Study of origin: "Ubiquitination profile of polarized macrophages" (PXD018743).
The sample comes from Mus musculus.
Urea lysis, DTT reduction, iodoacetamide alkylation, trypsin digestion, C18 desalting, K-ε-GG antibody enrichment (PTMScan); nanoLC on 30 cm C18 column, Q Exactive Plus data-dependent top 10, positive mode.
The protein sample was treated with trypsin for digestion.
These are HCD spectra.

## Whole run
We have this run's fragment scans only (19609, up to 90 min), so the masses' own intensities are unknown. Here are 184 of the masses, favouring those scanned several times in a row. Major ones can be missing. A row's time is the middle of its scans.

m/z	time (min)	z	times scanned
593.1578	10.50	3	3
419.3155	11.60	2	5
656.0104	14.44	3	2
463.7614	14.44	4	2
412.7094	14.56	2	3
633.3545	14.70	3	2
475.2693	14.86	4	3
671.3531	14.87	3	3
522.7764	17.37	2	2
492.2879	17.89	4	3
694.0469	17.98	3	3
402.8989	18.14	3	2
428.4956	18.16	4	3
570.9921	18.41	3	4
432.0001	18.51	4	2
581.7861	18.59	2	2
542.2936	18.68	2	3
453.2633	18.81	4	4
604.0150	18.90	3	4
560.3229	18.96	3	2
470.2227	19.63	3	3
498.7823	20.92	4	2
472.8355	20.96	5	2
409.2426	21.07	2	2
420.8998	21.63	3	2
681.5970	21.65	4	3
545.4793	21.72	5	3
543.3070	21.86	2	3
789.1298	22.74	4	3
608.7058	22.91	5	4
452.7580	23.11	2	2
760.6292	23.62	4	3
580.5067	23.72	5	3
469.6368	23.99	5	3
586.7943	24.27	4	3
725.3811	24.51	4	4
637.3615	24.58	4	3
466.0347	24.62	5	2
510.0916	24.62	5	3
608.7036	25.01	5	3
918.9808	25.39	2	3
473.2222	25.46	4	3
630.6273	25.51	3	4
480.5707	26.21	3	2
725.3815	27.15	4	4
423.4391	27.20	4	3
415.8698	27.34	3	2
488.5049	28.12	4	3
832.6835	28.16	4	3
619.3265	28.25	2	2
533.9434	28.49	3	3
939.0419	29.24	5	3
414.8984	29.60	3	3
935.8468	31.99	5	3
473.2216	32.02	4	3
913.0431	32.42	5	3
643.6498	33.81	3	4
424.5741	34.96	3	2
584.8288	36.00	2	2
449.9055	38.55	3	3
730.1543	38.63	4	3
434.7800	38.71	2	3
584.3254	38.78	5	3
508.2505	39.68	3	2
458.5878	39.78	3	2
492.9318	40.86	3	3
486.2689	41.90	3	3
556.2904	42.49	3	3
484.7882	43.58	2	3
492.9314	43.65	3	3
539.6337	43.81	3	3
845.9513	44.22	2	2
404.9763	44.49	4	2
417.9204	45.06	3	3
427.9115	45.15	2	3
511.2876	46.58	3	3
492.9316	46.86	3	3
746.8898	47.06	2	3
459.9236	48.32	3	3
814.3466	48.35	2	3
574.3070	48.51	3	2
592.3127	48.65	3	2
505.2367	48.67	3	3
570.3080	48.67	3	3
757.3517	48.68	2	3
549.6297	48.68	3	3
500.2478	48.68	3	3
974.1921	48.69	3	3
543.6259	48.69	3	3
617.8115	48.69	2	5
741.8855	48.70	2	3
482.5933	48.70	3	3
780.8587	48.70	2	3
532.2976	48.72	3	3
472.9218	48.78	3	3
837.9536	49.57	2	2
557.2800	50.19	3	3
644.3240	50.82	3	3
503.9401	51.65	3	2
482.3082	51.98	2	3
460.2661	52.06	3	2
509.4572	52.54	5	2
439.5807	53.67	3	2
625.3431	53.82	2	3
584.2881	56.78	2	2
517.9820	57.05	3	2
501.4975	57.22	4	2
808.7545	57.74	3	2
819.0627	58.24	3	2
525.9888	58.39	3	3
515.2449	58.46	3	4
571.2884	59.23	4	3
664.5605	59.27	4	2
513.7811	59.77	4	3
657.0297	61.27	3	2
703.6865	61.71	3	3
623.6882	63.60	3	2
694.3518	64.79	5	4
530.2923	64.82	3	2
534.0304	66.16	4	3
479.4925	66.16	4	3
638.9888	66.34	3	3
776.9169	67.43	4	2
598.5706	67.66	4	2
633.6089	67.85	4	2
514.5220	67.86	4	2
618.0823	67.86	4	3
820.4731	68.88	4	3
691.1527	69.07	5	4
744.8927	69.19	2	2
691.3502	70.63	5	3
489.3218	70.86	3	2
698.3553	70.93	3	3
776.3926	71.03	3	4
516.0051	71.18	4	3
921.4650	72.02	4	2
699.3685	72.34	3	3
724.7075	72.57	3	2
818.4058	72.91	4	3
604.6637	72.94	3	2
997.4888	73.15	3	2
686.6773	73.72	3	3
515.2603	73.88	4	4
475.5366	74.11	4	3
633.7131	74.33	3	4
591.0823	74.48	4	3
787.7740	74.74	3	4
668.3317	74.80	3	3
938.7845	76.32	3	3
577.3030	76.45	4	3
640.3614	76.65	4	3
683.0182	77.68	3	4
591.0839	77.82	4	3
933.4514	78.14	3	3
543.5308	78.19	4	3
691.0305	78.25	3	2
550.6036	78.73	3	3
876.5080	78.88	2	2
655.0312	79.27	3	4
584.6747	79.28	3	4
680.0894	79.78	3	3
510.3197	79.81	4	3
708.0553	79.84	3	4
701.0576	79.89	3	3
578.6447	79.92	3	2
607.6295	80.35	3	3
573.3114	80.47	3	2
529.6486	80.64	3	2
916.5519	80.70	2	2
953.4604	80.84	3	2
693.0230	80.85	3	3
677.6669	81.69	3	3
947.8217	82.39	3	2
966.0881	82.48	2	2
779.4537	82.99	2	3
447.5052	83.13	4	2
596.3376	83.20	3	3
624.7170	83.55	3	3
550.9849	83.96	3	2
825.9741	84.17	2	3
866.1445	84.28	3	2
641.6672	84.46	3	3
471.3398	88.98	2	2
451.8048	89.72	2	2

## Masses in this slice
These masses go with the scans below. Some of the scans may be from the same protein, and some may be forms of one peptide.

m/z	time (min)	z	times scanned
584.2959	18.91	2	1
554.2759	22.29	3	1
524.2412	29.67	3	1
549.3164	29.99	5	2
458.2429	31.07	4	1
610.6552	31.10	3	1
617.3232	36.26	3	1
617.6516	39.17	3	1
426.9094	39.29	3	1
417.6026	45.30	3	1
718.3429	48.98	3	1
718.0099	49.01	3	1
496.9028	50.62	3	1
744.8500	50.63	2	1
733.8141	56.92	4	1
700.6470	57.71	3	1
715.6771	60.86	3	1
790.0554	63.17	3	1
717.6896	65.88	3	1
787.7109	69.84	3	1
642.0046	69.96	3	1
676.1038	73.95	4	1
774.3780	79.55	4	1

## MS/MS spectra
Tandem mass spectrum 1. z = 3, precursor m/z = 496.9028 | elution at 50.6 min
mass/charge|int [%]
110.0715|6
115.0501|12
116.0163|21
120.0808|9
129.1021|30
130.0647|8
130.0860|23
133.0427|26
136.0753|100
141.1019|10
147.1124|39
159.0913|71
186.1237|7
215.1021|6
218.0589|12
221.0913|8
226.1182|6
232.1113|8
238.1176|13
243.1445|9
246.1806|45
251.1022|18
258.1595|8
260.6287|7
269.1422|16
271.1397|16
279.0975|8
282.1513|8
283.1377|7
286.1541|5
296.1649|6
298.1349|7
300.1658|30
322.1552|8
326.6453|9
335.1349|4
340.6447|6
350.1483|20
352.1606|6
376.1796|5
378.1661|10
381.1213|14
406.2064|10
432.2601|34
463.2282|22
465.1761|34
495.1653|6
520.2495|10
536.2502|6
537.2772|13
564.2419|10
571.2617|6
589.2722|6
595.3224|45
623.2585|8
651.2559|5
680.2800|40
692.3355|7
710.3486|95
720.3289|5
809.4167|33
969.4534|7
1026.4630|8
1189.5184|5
Interpretation: GK(+114.04)YGC(+57.02)VDYWVK (prob. 99%)
Protein: Thioredoxin-interacting protein (Txnip, Q8BG60)
Annotation: 147.1124: y1 +K, 246.1806: y2 +V, 432.2601: y3 +W, 595.3224: y4 +Y, 710.3486: y5 +D, 809.4167: y6 +V, 969.4534: y7 +C(+57.02), 1026.4630: y8 +G, 300.1658: b2 +GK(+114.04), 463.2282: b3 +Y, 520.2495: b4 +G, 260.6287: b4²⁺, 680.2800: b5 +C(+57.02), 340.6447: b5²⁺, 129.1021: y1-H2O, 130.0860: y1-NH3, 692.3355: y5-H2O, 283.1377: b2-NH3, 215.1021: VD internal, 218.0589: GC(+57.02) internal, 221.0913: YG internal, 251.1022: DY-CO internal, 258.1595: WV-CO internal, 279.0975: DY internal, 286.1541: WV internal, 322.1552: YW-CO internal, 350.1483: YW internal, 378.1661: VDY internal, 381.1213: YGC(+57.02) internal, 406.2064: K(+114.04)Y internal, 465.1761: DYW internal, 564.2419: VDYW internal, 623.2585: K(+114.04)YGC(+57.02) internal, 133.0427: imm C(cam), 136.0753: imm Y, 159.0913: imm W

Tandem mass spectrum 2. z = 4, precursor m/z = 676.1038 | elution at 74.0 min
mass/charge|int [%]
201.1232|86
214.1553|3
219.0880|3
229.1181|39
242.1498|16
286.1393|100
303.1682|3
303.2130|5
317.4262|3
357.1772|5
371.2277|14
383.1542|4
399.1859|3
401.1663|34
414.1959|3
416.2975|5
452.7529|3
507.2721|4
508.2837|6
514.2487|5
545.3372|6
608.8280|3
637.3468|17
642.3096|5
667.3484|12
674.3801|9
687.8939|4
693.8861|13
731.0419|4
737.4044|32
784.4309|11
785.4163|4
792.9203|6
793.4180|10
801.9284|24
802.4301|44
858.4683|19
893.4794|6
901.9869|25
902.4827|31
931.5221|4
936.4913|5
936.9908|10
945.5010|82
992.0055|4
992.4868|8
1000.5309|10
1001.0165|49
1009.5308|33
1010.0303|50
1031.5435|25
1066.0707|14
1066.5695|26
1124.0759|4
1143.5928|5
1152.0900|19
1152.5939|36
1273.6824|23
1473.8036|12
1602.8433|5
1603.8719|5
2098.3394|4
Interpretation: GIDLGDIQSSIESIK(+114.04)QTQEEIKR (prob. 99%)
Protein: Oxysterol-binding protein-related protein 8 (Osbpl8, B9EJ86)
Annotation: 303.2130: y2 +KR, 416.2975: y3 +I, 545.3372: y4 +E, 674.3801: y5 +E, 802.4301: y6 +Q, 1031.5435: y8 +QT, 1273.6824: y9 +K(+114.04), 637.3468: y9²⁺, 693.8861: y10²⁺ +I, 1473.8036: y11 +S, 737.4044: y11²⁺, 1602.8433: y12 +E, 801.9284: y12²⁺, 858.4683: y13²⁺ +I, 901.9869: y14²⁺ +S, 945.5010: y15²⁺ +S, 1009.5308: y16²⁺ +Q, 1066.0707: y17²⁺ +I, 1152.0900: y19²⁺ +GD, 286.1393: b3 +GID, 784.4309: y6-H2O, 785.4163: y6-NH3, 507.2721: y8-H2O²⁺, 792.9203: y12-H2O²⁺, 793.4180: y12-NH3²⁺, 893.4794: y14-NH3²⁺, 936.4913: y15-H2O²⁺, 936.9908: y15-NH3²⁺, 1000.5309: y16-H2O²⁺, 1001.0165: y16-NH3²⁺, 1143.5928: y19-NH3²⁺, 201.1232: SI internal, 214.1553: IQ-CO internal, 229.1181: ID internal, 242.1498: IQ internal, 357.1772: DIQ internal, 371.2277: EIK internal, 401.1663: DLGD internal, 414.1959: GDIQ internal, 902.4827: y14²⁺ 13C, 1010.0303: y16²⁺ 13C, 1066.5695: y17²⁺ 13C, 1152.5939: y19²⁺ 13C

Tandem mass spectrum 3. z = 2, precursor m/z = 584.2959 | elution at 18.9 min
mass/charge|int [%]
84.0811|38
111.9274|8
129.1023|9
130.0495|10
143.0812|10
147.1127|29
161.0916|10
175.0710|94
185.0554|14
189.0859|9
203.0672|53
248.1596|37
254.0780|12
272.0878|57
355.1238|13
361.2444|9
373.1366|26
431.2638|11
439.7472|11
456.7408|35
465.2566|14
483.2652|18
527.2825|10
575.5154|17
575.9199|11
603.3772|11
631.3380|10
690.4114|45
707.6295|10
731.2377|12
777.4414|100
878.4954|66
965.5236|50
Interpretation: DSSTSSK(+114.04)LTK (prob. 99%)
Protein: Oxysterol-binding protein-related protein 8 (Osbpl8, B9EJ86)
Annotation: 147.1127: y1 +K, 248.1596: y2 +T, 361.2444: y3 +L, 603.3772: y4 +K(+114.04), 690.4114: y5 +S, 777.4414: y6 +S, 878.4954: y7 +T, 439.7472: y7²⁺, 965.5236: y8 +S, 483.2652: y8²⁺, 203.0672: b2 +DS, 129.1023: y1-H2O, 185.0554: b2-H2O, 272.0878: b3-H2O, 373.1366: b4-H2O, 175.0710: a2, 161.0916: ST-CO internal, 189.0859: ST internal, 84.0811: imm K-NH3

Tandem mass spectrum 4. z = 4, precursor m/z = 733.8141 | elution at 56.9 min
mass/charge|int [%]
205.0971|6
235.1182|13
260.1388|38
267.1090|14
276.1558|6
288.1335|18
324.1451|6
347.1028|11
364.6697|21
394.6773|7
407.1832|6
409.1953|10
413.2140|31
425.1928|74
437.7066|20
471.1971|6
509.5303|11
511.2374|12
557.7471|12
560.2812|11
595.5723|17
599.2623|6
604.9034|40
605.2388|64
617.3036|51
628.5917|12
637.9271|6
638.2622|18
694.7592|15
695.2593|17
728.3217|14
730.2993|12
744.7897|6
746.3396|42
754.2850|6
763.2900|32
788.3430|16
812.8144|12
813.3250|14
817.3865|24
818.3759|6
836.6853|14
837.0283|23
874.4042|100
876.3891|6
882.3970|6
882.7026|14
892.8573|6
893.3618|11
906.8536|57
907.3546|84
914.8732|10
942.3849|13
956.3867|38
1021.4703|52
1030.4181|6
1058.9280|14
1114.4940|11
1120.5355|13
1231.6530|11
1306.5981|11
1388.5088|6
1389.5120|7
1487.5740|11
Interpretation: TWHPEHFFC(+57.02)SHC(+57.02)GEVFGAEGFHEK (prob. 99%)
Protein: Leupaxin (Lpxn, Q99N69)
Annotation: 276.1558: y2 +EK, 413.2140: y3 +H, 560.2812: y4 +F, 617.3036: y5 +G, 746.3396: y6 +E, 817.3865: y7 +A, 409.1953: y7²⁺, 874.4042: y8 +G, 437.7066: y8²⁺, 1021.4703: y9 +F, 511.2374: y9²⁺, 1120.5355: y10 +V, 1306.5981: y12 +GE, 836.6853: y21³⁺, 288.1335: b2 +TW, 425.1928: b3 +H, 788.3430: b6 +PEH, 394.6773: b6²⁺, 906.8536: b14²⁺, 604.9034: b14³⁺, 956.3867: b15²⁺ +V, 637.9271: b15³⁺, 364.6697: y6-H2O²⁺, 407.1832: b3-H2O, 260.1388: a2, 205.0971: FG internal, 235.1182: HP internal, 267.1090: EH internal, 324.1451: WH internal, 347.1028: C(+57.02)GE internal, 471.1971: EGFH internal, 605.2388: b14³⁺ 13C, 907.3546: b14²⁺ 13C

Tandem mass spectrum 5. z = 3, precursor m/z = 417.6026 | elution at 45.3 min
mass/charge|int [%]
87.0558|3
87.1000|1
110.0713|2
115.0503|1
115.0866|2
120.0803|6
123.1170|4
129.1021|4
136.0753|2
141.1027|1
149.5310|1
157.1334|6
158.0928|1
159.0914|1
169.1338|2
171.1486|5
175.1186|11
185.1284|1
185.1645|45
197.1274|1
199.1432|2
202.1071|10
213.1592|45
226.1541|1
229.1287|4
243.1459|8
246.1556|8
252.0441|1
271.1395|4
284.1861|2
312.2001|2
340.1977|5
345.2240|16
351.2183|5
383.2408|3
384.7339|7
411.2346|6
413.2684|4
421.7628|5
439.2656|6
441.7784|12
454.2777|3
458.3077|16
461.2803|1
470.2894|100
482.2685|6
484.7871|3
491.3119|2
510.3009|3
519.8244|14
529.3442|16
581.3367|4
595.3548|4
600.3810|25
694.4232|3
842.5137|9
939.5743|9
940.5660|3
Interpretation: IVVPK(+114.04)AAIVAR (prob. 99%)
Protein: Thioredoxin-interacting protein (Txnip, Q8BG60)
Annotation: 175.1186: y1 +R, 246.1556: y2 +A, 345.2240: y3 +V, 458.3077: y4 +I, 529.3442: y5 +A, 600.3810: y6 +A, 842.5137: y7 +K(+114.04), 421.7628: y7²⁺, 939.5743: y8 +P, 470.2894: y8²⁺, 519.8244: y9²⁺ +V, 213.1592: b2 +IV, 158.0928: y1-NH3, 229.1287: y2-NH3, 185.1645: a2, 157.1334: AI-CO internal, 169.1338: VP-CO internal, 171.1486: VV-CO internal, 185.1284: AI internal, 197.1274: VP internal, 199.1432: VV internal, 312.2001: PK(+114.04)-CO internal, 340.1977: PK(+114.04) internal, 411.2346: PK(+114.04)A internal, 439.2656: VPK(+114.04) internal, 482.2685: PK(+114.04)AA internal, 510.3009: VPK(+114.04)A internal, 595.3548: PK(+114.04)AAI internal, 694.4232: PK(+114.04)AAIV internal

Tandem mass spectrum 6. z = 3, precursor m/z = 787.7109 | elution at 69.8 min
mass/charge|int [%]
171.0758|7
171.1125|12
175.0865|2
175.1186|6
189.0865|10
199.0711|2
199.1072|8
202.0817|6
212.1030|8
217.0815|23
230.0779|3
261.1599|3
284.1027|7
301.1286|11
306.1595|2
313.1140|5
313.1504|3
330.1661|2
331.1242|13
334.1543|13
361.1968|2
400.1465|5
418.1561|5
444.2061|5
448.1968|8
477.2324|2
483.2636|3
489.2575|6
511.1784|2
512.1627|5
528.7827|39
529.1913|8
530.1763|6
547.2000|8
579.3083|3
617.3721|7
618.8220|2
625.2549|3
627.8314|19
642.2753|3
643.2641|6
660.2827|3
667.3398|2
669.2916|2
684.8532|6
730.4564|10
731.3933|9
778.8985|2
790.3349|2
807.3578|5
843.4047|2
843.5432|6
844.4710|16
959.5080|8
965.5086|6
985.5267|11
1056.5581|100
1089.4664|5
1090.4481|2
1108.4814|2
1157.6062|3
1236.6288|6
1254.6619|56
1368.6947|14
Interpretation: TDNSEIFWNPTPDIK(+114.04)QWR (prob. 99%)
Protein: Oxysterol-binding protein-related protein 8 (Osbpl8, B9EJ86)
Annotation: 175.1186: y1 +R, 361.1968: y2 +W, 489.2575: y3 +Q, 731.3933: y4 +K(+114.04), 844.4710: y5 +I, 959.5080: y6 +D, 1056.5581: y7 +P, 528.7827: y7²⁺, 1157.6062: y8 +T, 579.3083: y8²⁺, 1254.6619: y9 +P, 627.8314: y9²⁺, 1368.6947: y10 +N, 684.8532: y10²⁺, 217.0815: b2 +TD, 331.1242: b3 +N, 418.1561: b4 +S, 547.2000: b5 +E, 660.2827: b6 +I, 807.3578: b7 +F, 618.8220: y9-H2O²⁺, 199.0711: b2-H2O, 313.1140: b3-H2O, 400.1465: b4-H2O, 529.1913: b5-H2O, 530.1763: b5-NH3, 642.2753: b6-H2O, 1089.4664: b9-H2O, 1090.4481: b9-NH3, 189.0865: a2, 171.1125: PT-CO internal, 199.1072: PT internal, 202.0817: NS internal, 212.1030: NP internal, 230.0779: DN internal, 261.1599: IF internal, 301.1286: WN internal, 306.1595: FW-CO internal, 313.1504: NPT internal, 330.1661: SEI internal, 334.1543: FW internal, 444.2061: NSEI internal, 448.1968: FWN internal, 477.2324: SEIF internal

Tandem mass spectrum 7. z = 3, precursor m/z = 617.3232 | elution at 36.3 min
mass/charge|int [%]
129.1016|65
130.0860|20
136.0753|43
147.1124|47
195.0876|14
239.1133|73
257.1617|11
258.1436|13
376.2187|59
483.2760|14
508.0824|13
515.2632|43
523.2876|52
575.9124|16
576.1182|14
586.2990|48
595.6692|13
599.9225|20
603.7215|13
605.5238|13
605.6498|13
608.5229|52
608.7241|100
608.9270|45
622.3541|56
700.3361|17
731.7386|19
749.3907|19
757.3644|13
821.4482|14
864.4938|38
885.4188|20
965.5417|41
Interpretation: HTYLANGQTK(+114.04)VFTQK (prob. 99%)
Protein: Thioredoxin-interacting protein (Txnip, Q8BG60)
Annotation: 147.1124: y1 +K, 376.2187: y3 +TQ, 523.2876: y4 +F, 622.3541: y5 +V, 864.4938: y6 +K(+114.04), 965.5417: y7 +T, 483.2760: y7²⁺, 239.1133: b2 +HT, 515.2632: b4 +YL, 586.2990: b5 +A, 700.3361: b6 +N, 757.3644: b7 +G, 885.4188: b8 +Q, 129.1016: y1-H2O, 130.0860: y1-NH3, 257.1617: y2-H2O, 258.1436: y2-NH3, 136.0753: imm Y

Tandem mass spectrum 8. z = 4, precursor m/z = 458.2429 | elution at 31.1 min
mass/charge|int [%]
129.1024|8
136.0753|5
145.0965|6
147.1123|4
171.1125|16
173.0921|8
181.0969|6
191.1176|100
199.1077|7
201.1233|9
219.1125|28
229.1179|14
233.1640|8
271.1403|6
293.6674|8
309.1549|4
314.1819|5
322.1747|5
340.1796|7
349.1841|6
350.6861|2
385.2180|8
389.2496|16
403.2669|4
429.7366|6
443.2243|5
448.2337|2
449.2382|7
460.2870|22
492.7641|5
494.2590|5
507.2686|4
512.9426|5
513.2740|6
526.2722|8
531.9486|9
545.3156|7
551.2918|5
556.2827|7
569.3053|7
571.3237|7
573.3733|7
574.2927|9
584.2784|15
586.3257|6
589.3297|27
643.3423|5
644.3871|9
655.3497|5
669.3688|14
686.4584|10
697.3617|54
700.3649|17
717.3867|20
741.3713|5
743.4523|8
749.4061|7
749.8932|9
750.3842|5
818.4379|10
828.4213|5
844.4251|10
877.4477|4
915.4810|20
Interpretation: AFLDRPSQPTQEAK(+114.04)K (prob. 98%)
Protein: Thioredoxin-interacting protein (Txnip, Q8BG60)
Annotation: 147.1123: y1 +K, 389.2496: y2 +K(+114.04), 460.2870: y3 +A, 589.3297: y4 +E, 717.3867: y5 +Q, 818.4379: y6 +T, 219.1125: b2 +AF, 129.1024: y1-H2O, 571.3237: y4-H2O, 513.2740: y8-H2O²⁺, 741.3713: y12-NH3²⁺, 314.1819: b3-H2O, 191.1176: a2, 915.4810: prec²⁺, 171.1125: PT-CO internal, 181.0969: PT-H2O internal, 199.1077: PT internal, 201.1233: LD-CO internal, 229.1179: LD internal, 385.2180: LDR internal, 443.2243: EAK(+114.04) internal

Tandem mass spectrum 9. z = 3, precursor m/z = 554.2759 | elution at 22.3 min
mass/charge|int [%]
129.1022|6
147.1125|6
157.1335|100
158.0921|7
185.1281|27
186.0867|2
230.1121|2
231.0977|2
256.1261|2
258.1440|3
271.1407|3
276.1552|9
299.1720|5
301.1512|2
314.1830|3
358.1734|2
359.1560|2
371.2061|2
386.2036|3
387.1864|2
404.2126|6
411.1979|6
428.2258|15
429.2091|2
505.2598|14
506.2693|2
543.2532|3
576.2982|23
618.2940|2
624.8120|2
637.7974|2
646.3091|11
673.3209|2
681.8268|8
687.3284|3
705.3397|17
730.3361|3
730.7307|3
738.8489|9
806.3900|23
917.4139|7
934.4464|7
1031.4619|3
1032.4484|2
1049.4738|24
Interpretation: AINAK(+114.04)DQTEATQEK (prob. 99%)
Protein: Oxysterol-binding protein-related protein 8 (Osbpl8, B9EJ86)
Annotation: 147.1125: y1 +K, 276.1552: y2 +E, 404.2126: y3 +Q, 505.2598: y4 +T, 576.2982: y5 +A, 705.3397: y6 +E, 806.3900: y7 +T, 934.4464: y8 +Q, 1049.4738: y9 +D, 646.3091: y10²⁺ +K(+114.04), 681.8268: y11²⁺ +A, 738.8489: y12²⁺ +N, 185.1281: b2 +AI, 299.1720: b3 +N, 129.1022: y1-H2O, 258.1440: y2-H2O, 386.2036: y3-H2O, 387.1864: y3-NH3, 687.3284: y6-H2O, 917.4139: y8-NH3, 1031.4619: y9-H2O, 1032.4484: y9-NH3, 637.7974: y10-NH3²⁺, 673.3209: y11-NH3²⁺, 730.3361: y12-NH3²⁺, 157.1335: a2, 158.0921: NA-CO internal, 186.0867: NA internal, 230.1121: QT internal, 231.0977: TE internal, 301.1512: ATQ internal, 314.1830: AK(+114.04) internal, 358.1734: K(+114.04)D internal, 359.1560: QTE internal, 428.2258: NAK(+114.04) internal, 429.2091: AK(+114.04)D internal, 543.2532: NAK(+114.04)D internal

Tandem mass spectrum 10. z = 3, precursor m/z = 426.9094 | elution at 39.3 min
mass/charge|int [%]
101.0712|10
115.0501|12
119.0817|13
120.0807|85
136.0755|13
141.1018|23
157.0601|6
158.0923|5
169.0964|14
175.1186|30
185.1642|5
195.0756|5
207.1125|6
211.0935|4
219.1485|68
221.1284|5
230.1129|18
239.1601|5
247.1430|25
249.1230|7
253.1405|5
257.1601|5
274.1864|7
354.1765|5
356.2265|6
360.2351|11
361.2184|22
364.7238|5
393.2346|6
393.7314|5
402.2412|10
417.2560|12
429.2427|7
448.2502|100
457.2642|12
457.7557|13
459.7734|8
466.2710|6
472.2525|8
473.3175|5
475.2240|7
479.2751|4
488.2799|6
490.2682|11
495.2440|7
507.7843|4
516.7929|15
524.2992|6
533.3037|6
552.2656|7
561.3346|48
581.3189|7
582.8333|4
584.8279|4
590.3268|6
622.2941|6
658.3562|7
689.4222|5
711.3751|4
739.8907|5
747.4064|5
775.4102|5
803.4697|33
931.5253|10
Interpretation: VFTQK(+114.04)LSSVR (prob. 99%)
Protein: Thioredoxin-interacting protein (Txnip, Q8BG60)
Annotation: 175.1186: y1 +R, 274.1864: y2 +V, 361.2184: y3 +S, 448.2502: y4 +S, 561.3346: y5 +L, 803.4697: y6 +K(+114.04), 402.2412: y6²⁺, 931.5253: y7 +Q, 466.2710: y7²⁺, 516.7929: y8²⁺ +T, 590.3268: y9²⁺ +F, 247.1430: b2 +VF, 158.0923: y1-NH3, 257.1601: y2-NH3, 393.2346: y6-H2O²⁺, 457.2642: y7-H2O²⁺, 457.7557: y7-NH3²⁺, 507.7843: y8-H2O²⁺, 581.3189: y9-H2O²⁺, 219.1485: a2, 221.1284: FT-CO internal, 230.1129: TQ internal, 249.1230: FT internal, 356.2265: K(+114.04)L internal, 472.2525: TQK(+114.04) internal, 101.0712: imm Q, 120.0807: imm F

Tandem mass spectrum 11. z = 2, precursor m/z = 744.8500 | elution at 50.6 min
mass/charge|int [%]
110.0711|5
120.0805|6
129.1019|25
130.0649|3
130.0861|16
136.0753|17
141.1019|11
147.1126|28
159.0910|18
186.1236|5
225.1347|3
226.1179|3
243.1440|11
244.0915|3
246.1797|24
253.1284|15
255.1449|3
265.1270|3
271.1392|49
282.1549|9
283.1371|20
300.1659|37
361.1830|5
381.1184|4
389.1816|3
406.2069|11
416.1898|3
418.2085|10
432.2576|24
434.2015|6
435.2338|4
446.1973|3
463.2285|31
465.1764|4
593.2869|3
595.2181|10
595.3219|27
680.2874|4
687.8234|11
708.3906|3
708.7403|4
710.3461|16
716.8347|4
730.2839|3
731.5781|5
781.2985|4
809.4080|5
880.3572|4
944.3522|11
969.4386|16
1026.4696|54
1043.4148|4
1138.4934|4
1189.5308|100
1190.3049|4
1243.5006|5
Same neutral mass as scan 1, at another charge and at about the same time. The peaks in common include that scan's y1, y2, y3, y4, y5, y6, y7 and y8.
Interpretation: GK(+114.04)YGC(+57.02)VDYWVK (prob. 99%)
Protein: Thioredoxin-interacting protein (Txnip, Q8BG60)
Annotation: 147.1126: y1 +K, 246.1797: y2 +V, 432.2576: y3 +W, 595.3219: y4 +Y, 710.3461: y5 +D, 809.4080: y6 +V, 969.4386: y7 +C(+57.02), 1026.4696: y8 +G, 1189.5308: y9 +Y, 300.1659: b2 +GK(+114.04), 463.2285: b3 +Y, 680.2874: b5 +GC(+57.02), 1243.5006: b9, 129.1019: y1-H2O, 130.0861: y1-NH3, 282.1549: b2-H2O, 283.1371: b2-NH3, 446.1973: b3-NH3, 435.2338: a3, 381.1184: YGC(+57.02) internal, 406.2069: K(+114.04)Y internal, 465.1764: DYW internal, 136.0753: imm Y, 159.0910: imm W

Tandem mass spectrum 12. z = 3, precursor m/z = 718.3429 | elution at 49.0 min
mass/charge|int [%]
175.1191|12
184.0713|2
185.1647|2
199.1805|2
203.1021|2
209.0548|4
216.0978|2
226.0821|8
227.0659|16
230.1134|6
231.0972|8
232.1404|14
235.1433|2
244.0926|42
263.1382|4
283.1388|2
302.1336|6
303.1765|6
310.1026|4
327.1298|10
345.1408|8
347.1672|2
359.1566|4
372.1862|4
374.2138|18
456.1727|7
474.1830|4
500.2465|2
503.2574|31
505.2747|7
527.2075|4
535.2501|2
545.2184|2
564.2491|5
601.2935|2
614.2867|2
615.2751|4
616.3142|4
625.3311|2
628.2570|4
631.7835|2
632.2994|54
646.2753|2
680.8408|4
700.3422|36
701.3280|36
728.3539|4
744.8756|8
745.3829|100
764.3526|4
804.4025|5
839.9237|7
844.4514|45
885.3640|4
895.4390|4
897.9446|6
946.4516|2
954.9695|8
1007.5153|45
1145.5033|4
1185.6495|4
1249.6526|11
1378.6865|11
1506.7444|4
Interpretation: DQTEATQEK(+114.04)YVLEEAQR with an M+1 precursor (prob. 99%)
Protein: Oxysterol-binding protein-related protein 8 (Osbpl8, B9EJ86)
Annotation: 175.1191: y1 +R, 303.1765: y2 +Q, 374.2138: y3 +A, 503.2574: y4 +E, 632.2994: y5 +E, 745.3829: y6 +L, 844.4514: y7 +V, 1007.5153: y8 +Y, 1249.6526: y9 +K(+114.04), 625.3311: y9²⁺, 1378.6865: y10 +E, 1506.7444: y11 +Q, 804.4025: y12²⁺ +T, 839.9237: y13²⁺ +A, 954.9695: y15²⁺ +TE, 244.0926: b2 +DQ, 345.1408: b3 +T, 474.1830: b4 +E, 545.2184: b5 +A, 1145.5033: b9, 614.2867: y5-H2O, 615.2751: y5-NH3, 728.3539: y6-NH3, 680.8408: y10-H2O²⁺, 744.8756: y11-H2O²⁺, 895.4390: y14-H2O²⁺, 946.4516: y15-NH3²⁺, 226.0821: b2-H2O, 227.0659: b2-NH3, 327.1298: b3-H2O, 456.1727: b4-H2O, 527.2075: b5-H2O, 628.2570: b6-H2O, 885.3640: b8-H2O, 564.2491: b9-H2O²⁺, 216.0978: a2, 203.1021: TE-CO internal, 230.1134: QT internal, 231.0972: TE internal, 235.1433: YV-CO internal, 263.1382: YV internal, 302.1336: TEA internal, 359.1566: QTE internal, 372.1862: EK(+114.04) internal, 500.2465: QEK(+114.04) internal, 505.2747: K(+114.04)YV internal, 535.2501: EK(+114.04)Y internal, 601.2935: TQEK(+114.04) internal

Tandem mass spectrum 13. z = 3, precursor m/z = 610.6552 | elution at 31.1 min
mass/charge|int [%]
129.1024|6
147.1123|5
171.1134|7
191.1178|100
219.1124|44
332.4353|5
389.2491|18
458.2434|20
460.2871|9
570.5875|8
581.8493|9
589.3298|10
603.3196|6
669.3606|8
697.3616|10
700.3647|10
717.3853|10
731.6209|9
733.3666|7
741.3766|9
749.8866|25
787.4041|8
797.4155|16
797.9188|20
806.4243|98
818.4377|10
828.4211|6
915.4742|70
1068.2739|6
The same neutral mass as scan 8, at another charge and at about the same time. The peaks in common include that scan's b2, y1, y2, y3, y4, y5 and y6.
Interpretation: AFLDRPSQPTQEAK(+114.04)K (prob. 99%)
Protein: Thioredoxin-interacting protein (Txnip, Q8BG60)
Annotation: 147.1123: y1 +K, 389.2491: y2 +K(+114.04), 460.2871: y3 +A, 589.3298: y4 +E, 717.3853: y5 +Q, 818.4377: y6 +T, 749.8866: y12²⁺, 806.4243: y13²⁺ +L, 219.1124: b2 +AF, 603.3196: b5 +LDR, 700.3647: b6 +P, 787.4041: b7 +S, 915.4742: b8 +Q, 458.2434: b8²⁺, 129.1024: y1-H2O, 741.3766: y12-NH3²⁺, 797.4155: y13-H2O²⁺, 797.9188: y13-NH3²⁺, 191.1178: a2

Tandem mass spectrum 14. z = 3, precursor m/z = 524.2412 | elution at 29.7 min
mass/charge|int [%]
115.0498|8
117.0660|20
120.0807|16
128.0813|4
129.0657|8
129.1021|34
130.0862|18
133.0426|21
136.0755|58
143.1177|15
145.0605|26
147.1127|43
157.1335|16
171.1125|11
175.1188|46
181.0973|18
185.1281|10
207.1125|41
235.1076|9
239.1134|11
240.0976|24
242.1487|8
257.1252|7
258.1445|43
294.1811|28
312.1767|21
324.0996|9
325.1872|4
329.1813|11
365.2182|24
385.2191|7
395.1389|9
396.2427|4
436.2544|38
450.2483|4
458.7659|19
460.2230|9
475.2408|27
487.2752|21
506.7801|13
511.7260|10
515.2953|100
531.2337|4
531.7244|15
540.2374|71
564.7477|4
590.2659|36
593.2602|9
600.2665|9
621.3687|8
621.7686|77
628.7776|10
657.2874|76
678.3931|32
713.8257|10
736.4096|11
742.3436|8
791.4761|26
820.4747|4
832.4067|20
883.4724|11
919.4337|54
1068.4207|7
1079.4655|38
Interpretation: SGLAYC(+57.02)SK(+114.04)DYHR (prob. 99%)
Protein: Leupaxin (Lpxn, Q99N69)
Annotation: 175.1188: y1 +R, 312.1767: y2 +H, 475.2408: y3 +Y, 590.2659: y4 +D, 832.4067: y5 +K(+114.04), 919.4337: y6 +S, 460.2230: y6²⁺, 1079.4655: y7 +C(+57.02), 540.2374: y7²⁺, 621.7686: y8²⁺ +Y, 657.2874: y9²⁺ +A, 713.8257: y10²⁺ +L, 742.3436: y11²⁺ +G, 145.0605: b2 +SG, 258.1445: b3 +L, 329.1813: b4 +A, 531.2337: y7-H2O²⁺, 531.7244: y7-NH3²⁺, 117.0660: a2, 143.1177: GL-CO internal, 157.1335: LA-CO internal, 171.1125: GL internal, 185.1281: LA internal, 207.1125: AY-CO internal, 235.1076: AY internal, 242.1487: GLA internal, 324.0996: YC(+57.02) internal, 395.1389: AYC(+57.02) internal, 133.0426: imm C(cam), 136.0755: imm Y

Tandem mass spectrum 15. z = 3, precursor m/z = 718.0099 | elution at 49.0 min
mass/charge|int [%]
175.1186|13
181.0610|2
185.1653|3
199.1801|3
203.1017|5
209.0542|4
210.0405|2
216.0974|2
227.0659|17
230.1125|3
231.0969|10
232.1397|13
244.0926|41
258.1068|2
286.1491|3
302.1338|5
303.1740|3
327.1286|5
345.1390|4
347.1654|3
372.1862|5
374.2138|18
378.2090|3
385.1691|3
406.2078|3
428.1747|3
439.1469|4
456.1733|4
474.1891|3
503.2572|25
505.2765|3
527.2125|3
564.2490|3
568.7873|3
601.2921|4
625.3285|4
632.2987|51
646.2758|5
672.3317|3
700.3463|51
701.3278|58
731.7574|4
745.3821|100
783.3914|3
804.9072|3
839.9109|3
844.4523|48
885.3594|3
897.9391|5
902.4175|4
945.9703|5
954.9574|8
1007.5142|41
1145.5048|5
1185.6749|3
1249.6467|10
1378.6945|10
Interpretation: DQTEATQEK(+114.04)YVLEEAQR (prob. 99%)
Protein: Oxysterol-binding protein-related protein 8 (Osbpl8, B9EJ86)
Annotation: 175.1186: y1 +R, 303.1740: y2 +Q, 374.2138: y3 +A, 503.2572: y4 +E, 632.2987: y5 +E, 745.3821: y6 +L, 844.4523: y7 +V, 1007.5142: y8 +Y, 1249.6467: y9 +K(+114.04), 625.3285: y9²⁺, 1378.6945: y10 +E, 954.9574: y15²⁺, 244.0926: b2 +DQ, 345.1390: b3 +T, 1145.5048: b9, 286.1491: y2-NH3, 945.9703: y15-H2O²⁺, 227.0659: b2-NH3, 327.1286: b3-H2O, 456.1733: b4-H2O, 527.2125: b5-H2O, 885.3594: b8-H2O, 564.2490: b9-H2O²⁺, 216.0974: a2, 203.1017: TE-CO internal, 230.1125: QT internal, 231.0969: TE internal, 258.1068: QE internal, 302.1338: TEA internal, 372.1862: EK(+114.04) internal, 406.2078: K(+114.04)Y internal, 505.2765: K(+114.04)YV internal, 601.2921: TQEK(+114.04) internal

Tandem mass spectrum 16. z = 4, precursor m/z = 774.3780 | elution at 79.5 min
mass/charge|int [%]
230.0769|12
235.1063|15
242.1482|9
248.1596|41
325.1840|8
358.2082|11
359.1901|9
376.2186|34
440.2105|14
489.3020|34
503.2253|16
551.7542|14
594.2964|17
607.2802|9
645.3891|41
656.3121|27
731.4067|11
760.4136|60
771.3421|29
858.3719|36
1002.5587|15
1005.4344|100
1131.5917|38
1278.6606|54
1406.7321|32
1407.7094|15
Interpretation: FSDTRPWDPLNDMIQFEK(+114.04)DGVIQTK (prob. 99%)
Protein: Oxysterol-binding protein-related protein 8 (Osbpl8, B9EJ86)
Annotation: 248.1596: y2 +TK, 376.2186: y3 +Q, 489.3020: y4 +I, 645.3891: y6 +GV, 760.4136: y7 +D, 1002.5587: y8 +K(+114.04), 1131.5917: y9 +E, 1278.6606: y10 +F, 1406.7321: y11 +Q, 235.1063: b2 +FS, 607.2802: b5 +DTR, 1005.4344: b8 +PWD, 503.2253: b8²⁺, 551.7542: b9²⁺ +P, 358.2082: y3-H2O, 359.1901: y3-NH3, 656.3121: b11-H2O²⁺, 230.0769: ND internal, 242.1482: IQ internal, 325.1840: PLN internal, 440.2105: DPLN internal

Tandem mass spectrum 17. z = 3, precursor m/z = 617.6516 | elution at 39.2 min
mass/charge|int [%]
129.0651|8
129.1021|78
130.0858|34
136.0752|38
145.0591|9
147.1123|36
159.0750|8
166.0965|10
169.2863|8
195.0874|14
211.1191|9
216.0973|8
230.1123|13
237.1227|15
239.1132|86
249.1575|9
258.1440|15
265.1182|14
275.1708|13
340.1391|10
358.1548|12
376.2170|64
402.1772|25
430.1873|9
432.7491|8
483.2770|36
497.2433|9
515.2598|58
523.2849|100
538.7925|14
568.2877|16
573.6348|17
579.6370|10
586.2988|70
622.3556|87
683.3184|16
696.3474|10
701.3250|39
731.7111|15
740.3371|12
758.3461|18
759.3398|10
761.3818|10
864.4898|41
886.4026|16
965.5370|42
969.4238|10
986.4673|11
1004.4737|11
Compared with scan 7, the neutral mass is about 0.99 Da heavier. Recurring here: scan 7's b5, y1, y3, y4, y5, y6, y7 and y7²⁺. Moved by the same mass: that scan's b6 to 701.3250, b7 to 758.3461, b8 to 886.4026.
Interpretation: HTYLAN(+0.98)GQTK(+114.04)VFTQK (prob. 90%)
Protein: Thioredoxin-interacting protein (Txnip, Q8BG60)
Annotation: 147.1123: y1 +K, 275.1708: y2 +Q, 376.2170: y3 +T, 523.2849: y4 +F, 622.3556: y5 +V, 864.4898: y6 +K(+114.04), 432.7491: y6²⁺, 965.5370: y7 +T, 483.2770: y7²⁺, 239.1132: b2 +HT, 402.1772: b3 +Y, 515.2598: b4 +L, 586.2988: b5 +A, 701.3250: b6 +N(+0.98), 758.3461: b7 +G, 886.4026: b8 +Q, 129.1021: y1-H2O, 130.0858: y1-NH3, 258.1440: y2-NH3, 538.7925: y8-NH3²⁺, 497.2433: b4-H2O, 568.2877: b5-H2O, 683.3184: b6-H2O, 740.3371: b7-H2O, 211.1191: a2, 230.1123: QT internal, 237.1227: TY-CO internal, 265.1182: TY internal, 136.0752: imm Y

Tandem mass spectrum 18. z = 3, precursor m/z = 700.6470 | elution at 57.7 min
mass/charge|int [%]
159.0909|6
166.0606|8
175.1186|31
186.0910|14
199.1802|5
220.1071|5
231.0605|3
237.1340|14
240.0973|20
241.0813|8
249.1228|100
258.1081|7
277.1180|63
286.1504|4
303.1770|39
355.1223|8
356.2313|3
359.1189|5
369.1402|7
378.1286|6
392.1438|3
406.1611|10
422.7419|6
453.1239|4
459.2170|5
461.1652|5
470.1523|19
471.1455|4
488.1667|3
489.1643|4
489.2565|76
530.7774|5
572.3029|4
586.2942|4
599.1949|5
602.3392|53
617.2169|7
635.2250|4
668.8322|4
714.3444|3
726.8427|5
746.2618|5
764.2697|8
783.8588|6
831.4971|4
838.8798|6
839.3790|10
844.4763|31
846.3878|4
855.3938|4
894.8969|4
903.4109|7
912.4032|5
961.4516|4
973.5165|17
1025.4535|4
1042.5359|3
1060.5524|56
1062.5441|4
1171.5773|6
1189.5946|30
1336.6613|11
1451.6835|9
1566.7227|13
Interpretation: FEEQDDFESEK(+114.04)LWQR (prob. 99%)
Protein: Oxysterol-binding protein-related protein 8 (Osbpl8, B9EJ86)
Annotation: 175.1186: y1 +R, 303.1770: y2 +Q, 489.2565: y3 +W, 602.3392: y4 +L, 844.4763: y5 +K(+114.04), 422.7419: y5²⁺, 973.5165: y6 +E, 1060.5524: y7 +S, 530.7774: y7²⁺, 1189.5946: y8 +E, 1336.6613: y9 +F, 668.8322: y9²⁺, 1451.6835: y10 +D, 1566.7227: y11 +D, 783.8588: y11²⁺, 912.4032: y13²⁺ +EQ, 277.1180: b2 +FE, 406.1611: b3 +E, 764.2697: b6 +QDD, 286.1504: y2-NH3, 1042.5359: y7-H2O, 1171.5773: y8-H2O, 586.2942: y8-H2O²⁺, 838.8798: y12-H2O²⁺, 839.3790: y12-NH3²⁺, 903.4109: y13-H2O²⁺, 746.2618: b6-H2O, 249.1228: a2, 231.0605: DD internal, 240.0973: EQ-H2O internal, 258.1081: EQ internal, 356.2313: K(+114.04)L internal, 359.1189: QDD internal, 378.1286: DDF internal, 392.1438: DFE internal, 459.2170: SEK(+114.04) internal, 572.3029: SEK(+114.04)L internal, 159.0909: imm W

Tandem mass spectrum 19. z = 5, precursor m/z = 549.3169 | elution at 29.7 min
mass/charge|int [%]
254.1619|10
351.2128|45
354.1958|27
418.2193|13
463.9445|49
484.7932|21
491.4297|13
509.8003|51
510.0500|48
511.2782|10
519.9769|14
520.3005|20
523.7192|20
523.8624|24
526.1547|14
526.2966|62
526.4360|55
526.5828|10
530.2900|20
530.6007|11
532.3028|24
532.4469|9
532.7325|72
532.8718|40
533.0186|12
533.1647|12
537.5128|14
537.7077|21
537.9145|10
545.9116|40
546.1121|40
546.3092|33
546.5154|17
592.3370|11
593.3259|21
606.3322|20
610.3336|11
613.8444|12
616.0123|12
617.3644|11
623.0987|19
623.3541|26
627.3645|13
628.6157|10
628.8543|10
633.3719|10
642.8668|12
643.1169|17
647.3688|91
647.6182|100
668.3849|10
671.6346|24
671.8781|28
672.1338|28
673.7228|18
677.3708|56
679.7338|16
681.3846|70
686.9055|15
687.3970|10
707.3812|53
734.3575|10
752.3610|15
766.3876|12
Interpretation: RPPPPRPVAPPARPAPPQRPPPPSGR (prob. 90%)
Protein: Synaptojanin 1 (Synj1, A0A338P6C7)
Annotation: 610.3336: y6, 707.3812: y7 +P, 354.1958: y7²⁺, 593.3259: y11²⁺, 628.8543: y12²⁺ +A, 677.3708: y13²⁺ +P, 592.3370: y17³⁺, 616.0123: y18³⁺ +A, 681.3846: y20³⁺ +PV, 254.1619: b2 +RP, 351.2128: b3 +P, 484.7932: b9²⁺, 617.3644: b12²⁺ +PPA, 463.9445: b13³⁺ +R, 519.9769: b15³⁺ +PA, 627.3645: b18³⁺ +PPQ, 686.9055: b13-NH3²⁺, 545.9116: prec-NH3⁵⁺, 546.1121: prec-NH3⁵⁺ 13C, 546.3092: prec-NH3⁵⁺ 13C2

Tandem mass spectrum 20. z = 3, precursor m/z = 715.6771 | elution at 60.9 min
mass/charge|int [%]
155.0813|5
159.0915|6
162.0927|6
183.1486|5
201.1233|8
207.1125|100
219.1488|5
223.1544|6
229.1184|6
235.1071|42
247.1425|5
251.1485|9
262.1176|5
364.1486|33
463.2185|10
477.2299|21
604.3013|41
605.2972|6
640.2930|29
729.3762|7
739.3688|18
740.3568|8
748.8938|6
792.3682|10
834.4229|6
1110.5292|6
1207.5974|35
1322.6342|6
Interpretation: SFEVVFNDPEK(+114.04)VYGSGEK (prob. 99%)
Protein: Thioredoxin-interacting protein (Txnip, Q8BG60)
Annotation: 477.2299: y5, 640.2930: y6 +Y, 739.3688: y7 +V, 1110.5292: y9 +EK(+114.04), 1207.5974: y10 +P, 604.3013: y10²⁺, 1322.6342: y11 +D, 792.3682: y13²⁺ +FN, 235.1071: b2 +SF, 364.1486: b3 +E, 463.2185: b4 +V, 207.1125: a2, 201.1233: EV-CO internal, 219.1488: VF-CO internal, 229.1184: EV internal, 247.1425: VF internal, 262.1176: FN internal

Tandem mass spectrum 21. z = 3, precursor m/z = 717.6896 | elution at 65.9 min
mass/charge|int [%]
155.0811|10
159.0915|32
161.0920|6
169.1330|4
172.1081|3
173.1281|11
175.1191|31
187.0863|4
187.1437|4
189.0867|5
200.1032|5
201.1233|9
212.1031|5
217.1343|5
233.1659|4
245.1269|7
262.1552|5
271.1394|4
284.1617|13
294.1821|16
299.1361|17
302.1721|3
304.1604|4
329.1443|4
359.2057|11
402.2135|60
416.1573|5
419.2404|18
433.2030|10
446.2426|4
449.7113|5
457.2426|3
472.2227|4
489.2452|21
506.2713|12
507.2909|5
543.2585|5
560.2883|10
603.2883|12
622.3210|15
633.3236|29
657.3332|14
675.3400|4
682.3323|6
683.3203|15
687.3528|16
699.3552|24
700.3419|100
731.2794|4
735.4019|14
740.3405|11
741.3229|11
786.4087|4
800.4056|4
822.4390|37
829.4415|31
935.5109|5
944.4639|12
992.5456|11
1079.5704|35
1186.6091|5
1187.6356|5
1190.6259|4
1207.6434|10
Interpretation: QADSNK(+114.04)WQSGLSIDNVFK (prob. 99%)
Protein: Fidgetin-like protein 1 (Fignl1, Q8BPY9)
Annotation: 294.1821: y2 +FK, 507.2909: y4 +NV, 622.3210: y5 +D, 735.4019: y6 +I, 822.4390: y7 +S, 935.5109: y8 +L, 992.5456: y9 +G, 1079.5704: y10 +S, 1207.6434: y11 +Q, 200.1032: b2 +QA, 359.2057: y6-H2O²⁺, 1190.6259: y11-NH3, 740.3405: b6-H2O, 741.3229: b6-NH3, 172.1081: a2, 329.1443: DNV internal, 159.0915: imm W

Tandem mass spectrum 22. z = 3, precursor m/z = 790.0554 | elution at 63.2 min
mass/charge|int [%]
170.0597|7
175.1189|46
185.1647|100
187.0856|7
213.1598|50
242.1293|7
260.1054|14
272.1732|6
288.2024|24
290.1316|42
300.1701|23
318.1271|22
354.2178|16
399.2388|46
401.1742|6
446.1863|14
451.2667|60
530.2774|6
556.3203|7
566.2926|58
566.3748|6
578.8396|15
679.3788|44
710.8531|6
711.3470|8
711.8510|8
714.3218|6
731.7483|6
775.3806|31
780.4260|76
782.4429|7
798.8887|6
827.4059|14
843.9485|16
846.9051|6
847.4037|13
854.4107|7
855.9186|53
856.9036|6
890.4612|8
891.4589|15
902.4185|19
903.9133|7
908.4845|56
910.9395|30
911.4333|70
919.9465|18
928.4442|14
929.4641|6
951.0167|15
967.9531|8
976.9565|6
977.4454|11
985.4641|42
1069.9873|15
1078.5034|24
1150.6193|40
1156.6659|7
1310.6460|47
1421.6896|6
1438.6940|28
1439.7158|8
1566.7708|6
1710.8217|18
Interpretation: VLWMQGSQQC(+57.02)K(+114.04)QTLDYLR (prob. 99%)
Protein: Thioredoxin-interacting protein (Txnip, Q8BG60)
Annotation: 175.1189: y1 +R, 288.2024: y2 +L, 451.2667: y3 +Y, 566.2926: y4 +D, 679.3788: y5 +L, 780.4260: y6 +T, 908.4845: y7 +Q, 1150.6193: y8 +K(+114.04), 1310.6460: y9 +C(+57.02), 1566.7708: y11 +QQ, 827.4059: y12²⁺ +S, 1710.8217: y13 +G, 855.9186: y13²⁺, 919.9465: y14²⁺ +Q, 985.4641: y15²⁺ +M, 1078.5034: y16²⁺ +W, 213.1598: b2 +VL, 399.2388: b3 +W, 530.2774: b4 +M, 891.4589: y7-NH3, 1421.6896: y10-NH3, 710.8531: y10-H2O²⁺, 711.3470: y10-NH3²⁺, 775.3806: y11-NH3²⁺, 846.9051: y13-H2O²⁺, 847.4037: y13-NH3²⁺, 910.9395: y14-H2O²⁺, 911.4333: y14-NH3²⁺, 976.9565: y15-NH3²⁺, 1069.9873: y16-NH3²⁺, 185.1647: a2, 260.1054: MQ internal, 272.1732: LW-CO internal, 290.1316: WM-CO internal, 300.1701: LW internal, 318.1271: WM internal, 446.1863: WMQ internal, 711.8510: y10-NH3²⁺ 13C

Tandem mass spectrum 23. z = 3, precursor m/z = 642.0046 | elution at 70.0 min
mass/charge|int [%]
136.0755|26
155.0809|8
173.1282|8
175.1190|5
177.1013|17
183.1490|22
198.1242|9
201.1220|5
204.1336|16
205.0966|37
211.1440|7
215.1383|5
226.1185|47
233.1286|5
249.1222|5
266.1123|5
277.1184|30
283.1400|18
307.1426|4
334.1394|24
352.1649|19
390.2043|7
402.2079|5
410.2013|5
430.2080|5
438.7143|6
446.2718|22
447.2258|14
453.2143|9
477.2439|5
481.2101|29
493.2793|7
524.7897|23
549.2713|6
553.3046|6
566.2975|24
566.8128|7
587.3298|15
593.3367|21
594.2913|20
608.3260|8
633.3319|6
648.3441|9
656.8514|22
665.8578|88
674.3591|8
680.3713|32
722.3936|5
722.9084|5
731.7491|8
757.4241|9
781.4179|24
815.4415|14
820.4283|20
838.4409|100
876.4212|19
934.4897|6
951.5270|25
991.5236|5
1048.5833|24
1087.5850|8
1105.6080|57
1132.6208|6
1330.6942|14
Interpretation: FGFELPQGPLGTSFK(+114.04)GK (prob. 99%)
Protein: Thioredoxin-interacting protein (Txnip, Q8BG60)
Annotation: 204.1336: y2 +GK, 446.2718: y3 +K(+114.04), 593.3367: y4 +F, 680.3713: y5 +S, 781.4179: y6 +T, 838.4409: y7 +G, 951.5270: y8 +L, 1048.5833: y9 +P, 524.7897: y9²⁺, 1105.6080: y10 +G, 553.3046: y10²⁺, 1330.6942: y12 +PQ, 665.8578: y12²⁺, 722.3936: y13²⁺ +L, 205.0966: b2 +FG, 352.1649: b3 +F, 481.2101: b4 +E, 594.2913: b5 +L, 876.4212: b8 +PQG, 820.4283: y7-H2O, 934.4897: y8-NH3, 1087.5850: y10-H2O, 608.3260: y11-H2O²⁺, 656.8514: y12-H2O²⁺, 177.1013: a2, 453.2143: a4, 566.2975: a5, 155.0809: GP internal, 183.1490: LP-CO internal, 198.1242: PQ-CO internal, 211.1440: LP internal, 226.1185: PQ internal, 249.1222: FE-CO internal, 277.1184: FE internal, 283.1400: PQG internal, 334.1394: GFE internal, 390.2043: FEL internal, 447.2258: GFEL internal, 477.2439: SFK(+114.04) internal, 493.2793: PQGPL internal

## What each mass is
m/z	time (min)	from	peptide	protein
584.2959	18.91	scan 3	DSSTSSK(+114.04)LTK	Osbpl8
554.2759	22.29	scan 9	AINAK(+114.04)DQTEATQEK	Osbpl8
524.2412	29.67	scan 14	SGLAYC(+57.02)SK(+114.04)DYHR	Lpxn
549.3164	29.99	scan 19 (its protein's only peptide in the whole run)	RPPPPRPVAPPARPAPPQRPPPPSGR	Synj1 (rests on one peptide)
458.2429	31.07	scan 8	AFLDRPSQPTQEAK(+114.04)K	Txnip
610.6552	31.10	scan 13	AFLDRPSQPTQEAK(+114.04)K	Txnip
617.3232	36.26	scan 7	HTYLANGQTK(+114.04)VFTQK	Txnip
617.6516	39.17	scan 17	HTYLAN(+0.98)GQTK(+114.04)VFTQK	Txnip
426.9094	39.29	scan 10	VFTQK(+114.04)LSSVR	Txnip
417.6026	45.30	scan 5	IVVPK(+114.04)AAIVAR	Txnip
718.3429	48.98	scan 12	DQTEATQEK(+114.04)YVLEEAQR with an M+1 precursor	Osbpl8
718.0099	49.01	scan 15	DQTEATQEK(+114.04)YVLEEAQR	Osbpl8
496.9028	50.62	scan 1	GK(+114.04)YGC(+57.02)VDYWVK	Txnip
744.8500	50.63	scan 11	GK(+114.04)YGC(+57.02)VDYWVK	Txnip
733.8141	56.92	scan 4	TWHPEHFFC(+57.02)SHC(+57.02)GEVFGAEGFHEK	Lpxn
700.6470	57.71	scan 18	FEEQDDFESEK(+114.04)LWQR	Osbpl8
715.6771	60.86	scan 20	SFEVVFNDPEK(+114.04)VYGSGEK	Txnip
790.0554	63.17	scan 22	VLWMQGSQQC(+57.02)K(+114.04)QTLDYLR	Txnip
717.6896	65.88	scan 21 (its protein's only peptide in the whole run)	QADSNK(+114.04)WQSGLSIDNVFK	Fignl1 (rests on one peptide)
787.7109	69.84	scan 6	TDNSEIFWNPTPDIK(+114.04)QWR	Osbpl8
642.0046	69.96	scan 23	FGFELPQGPLGTSFK(+114.04)GK	Txnip
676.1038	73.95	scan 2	GIDLGDIQSSIESIK(+114.04)QTQEEIKR	Osbpl8
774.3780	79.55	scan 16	FSDTRPWDPLNDMIQFEK(+114.04)DGVIQTK	Osbpl8

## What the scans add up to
- Scans 1, 5, 7, 8, 10, 11, 13, 17, 20, 22 and 23: 8 peptides of Thioredoxin-interacting protein (Txnip, Q8BG60). These scans cover residues 9-26, 54-71, 102-142 and 209-239 of its 397 residues.
- Scans 2, 3, 6, 9, 12, 15, 16 and 18: 7 peptides of Oxysterol-binding protein-related protein 8 (Osbpl8, B9EJ86). These scans cover residues 108-117, 650-667, 675-689, 693-714, 745-769 and 824-846 of its 889 residues.
- Scans 4 and 14: 2 peptides of Leupaxin (Lpxn, Q99N69). These scans cover residues 194-205 and 229-252 of its 386 residues.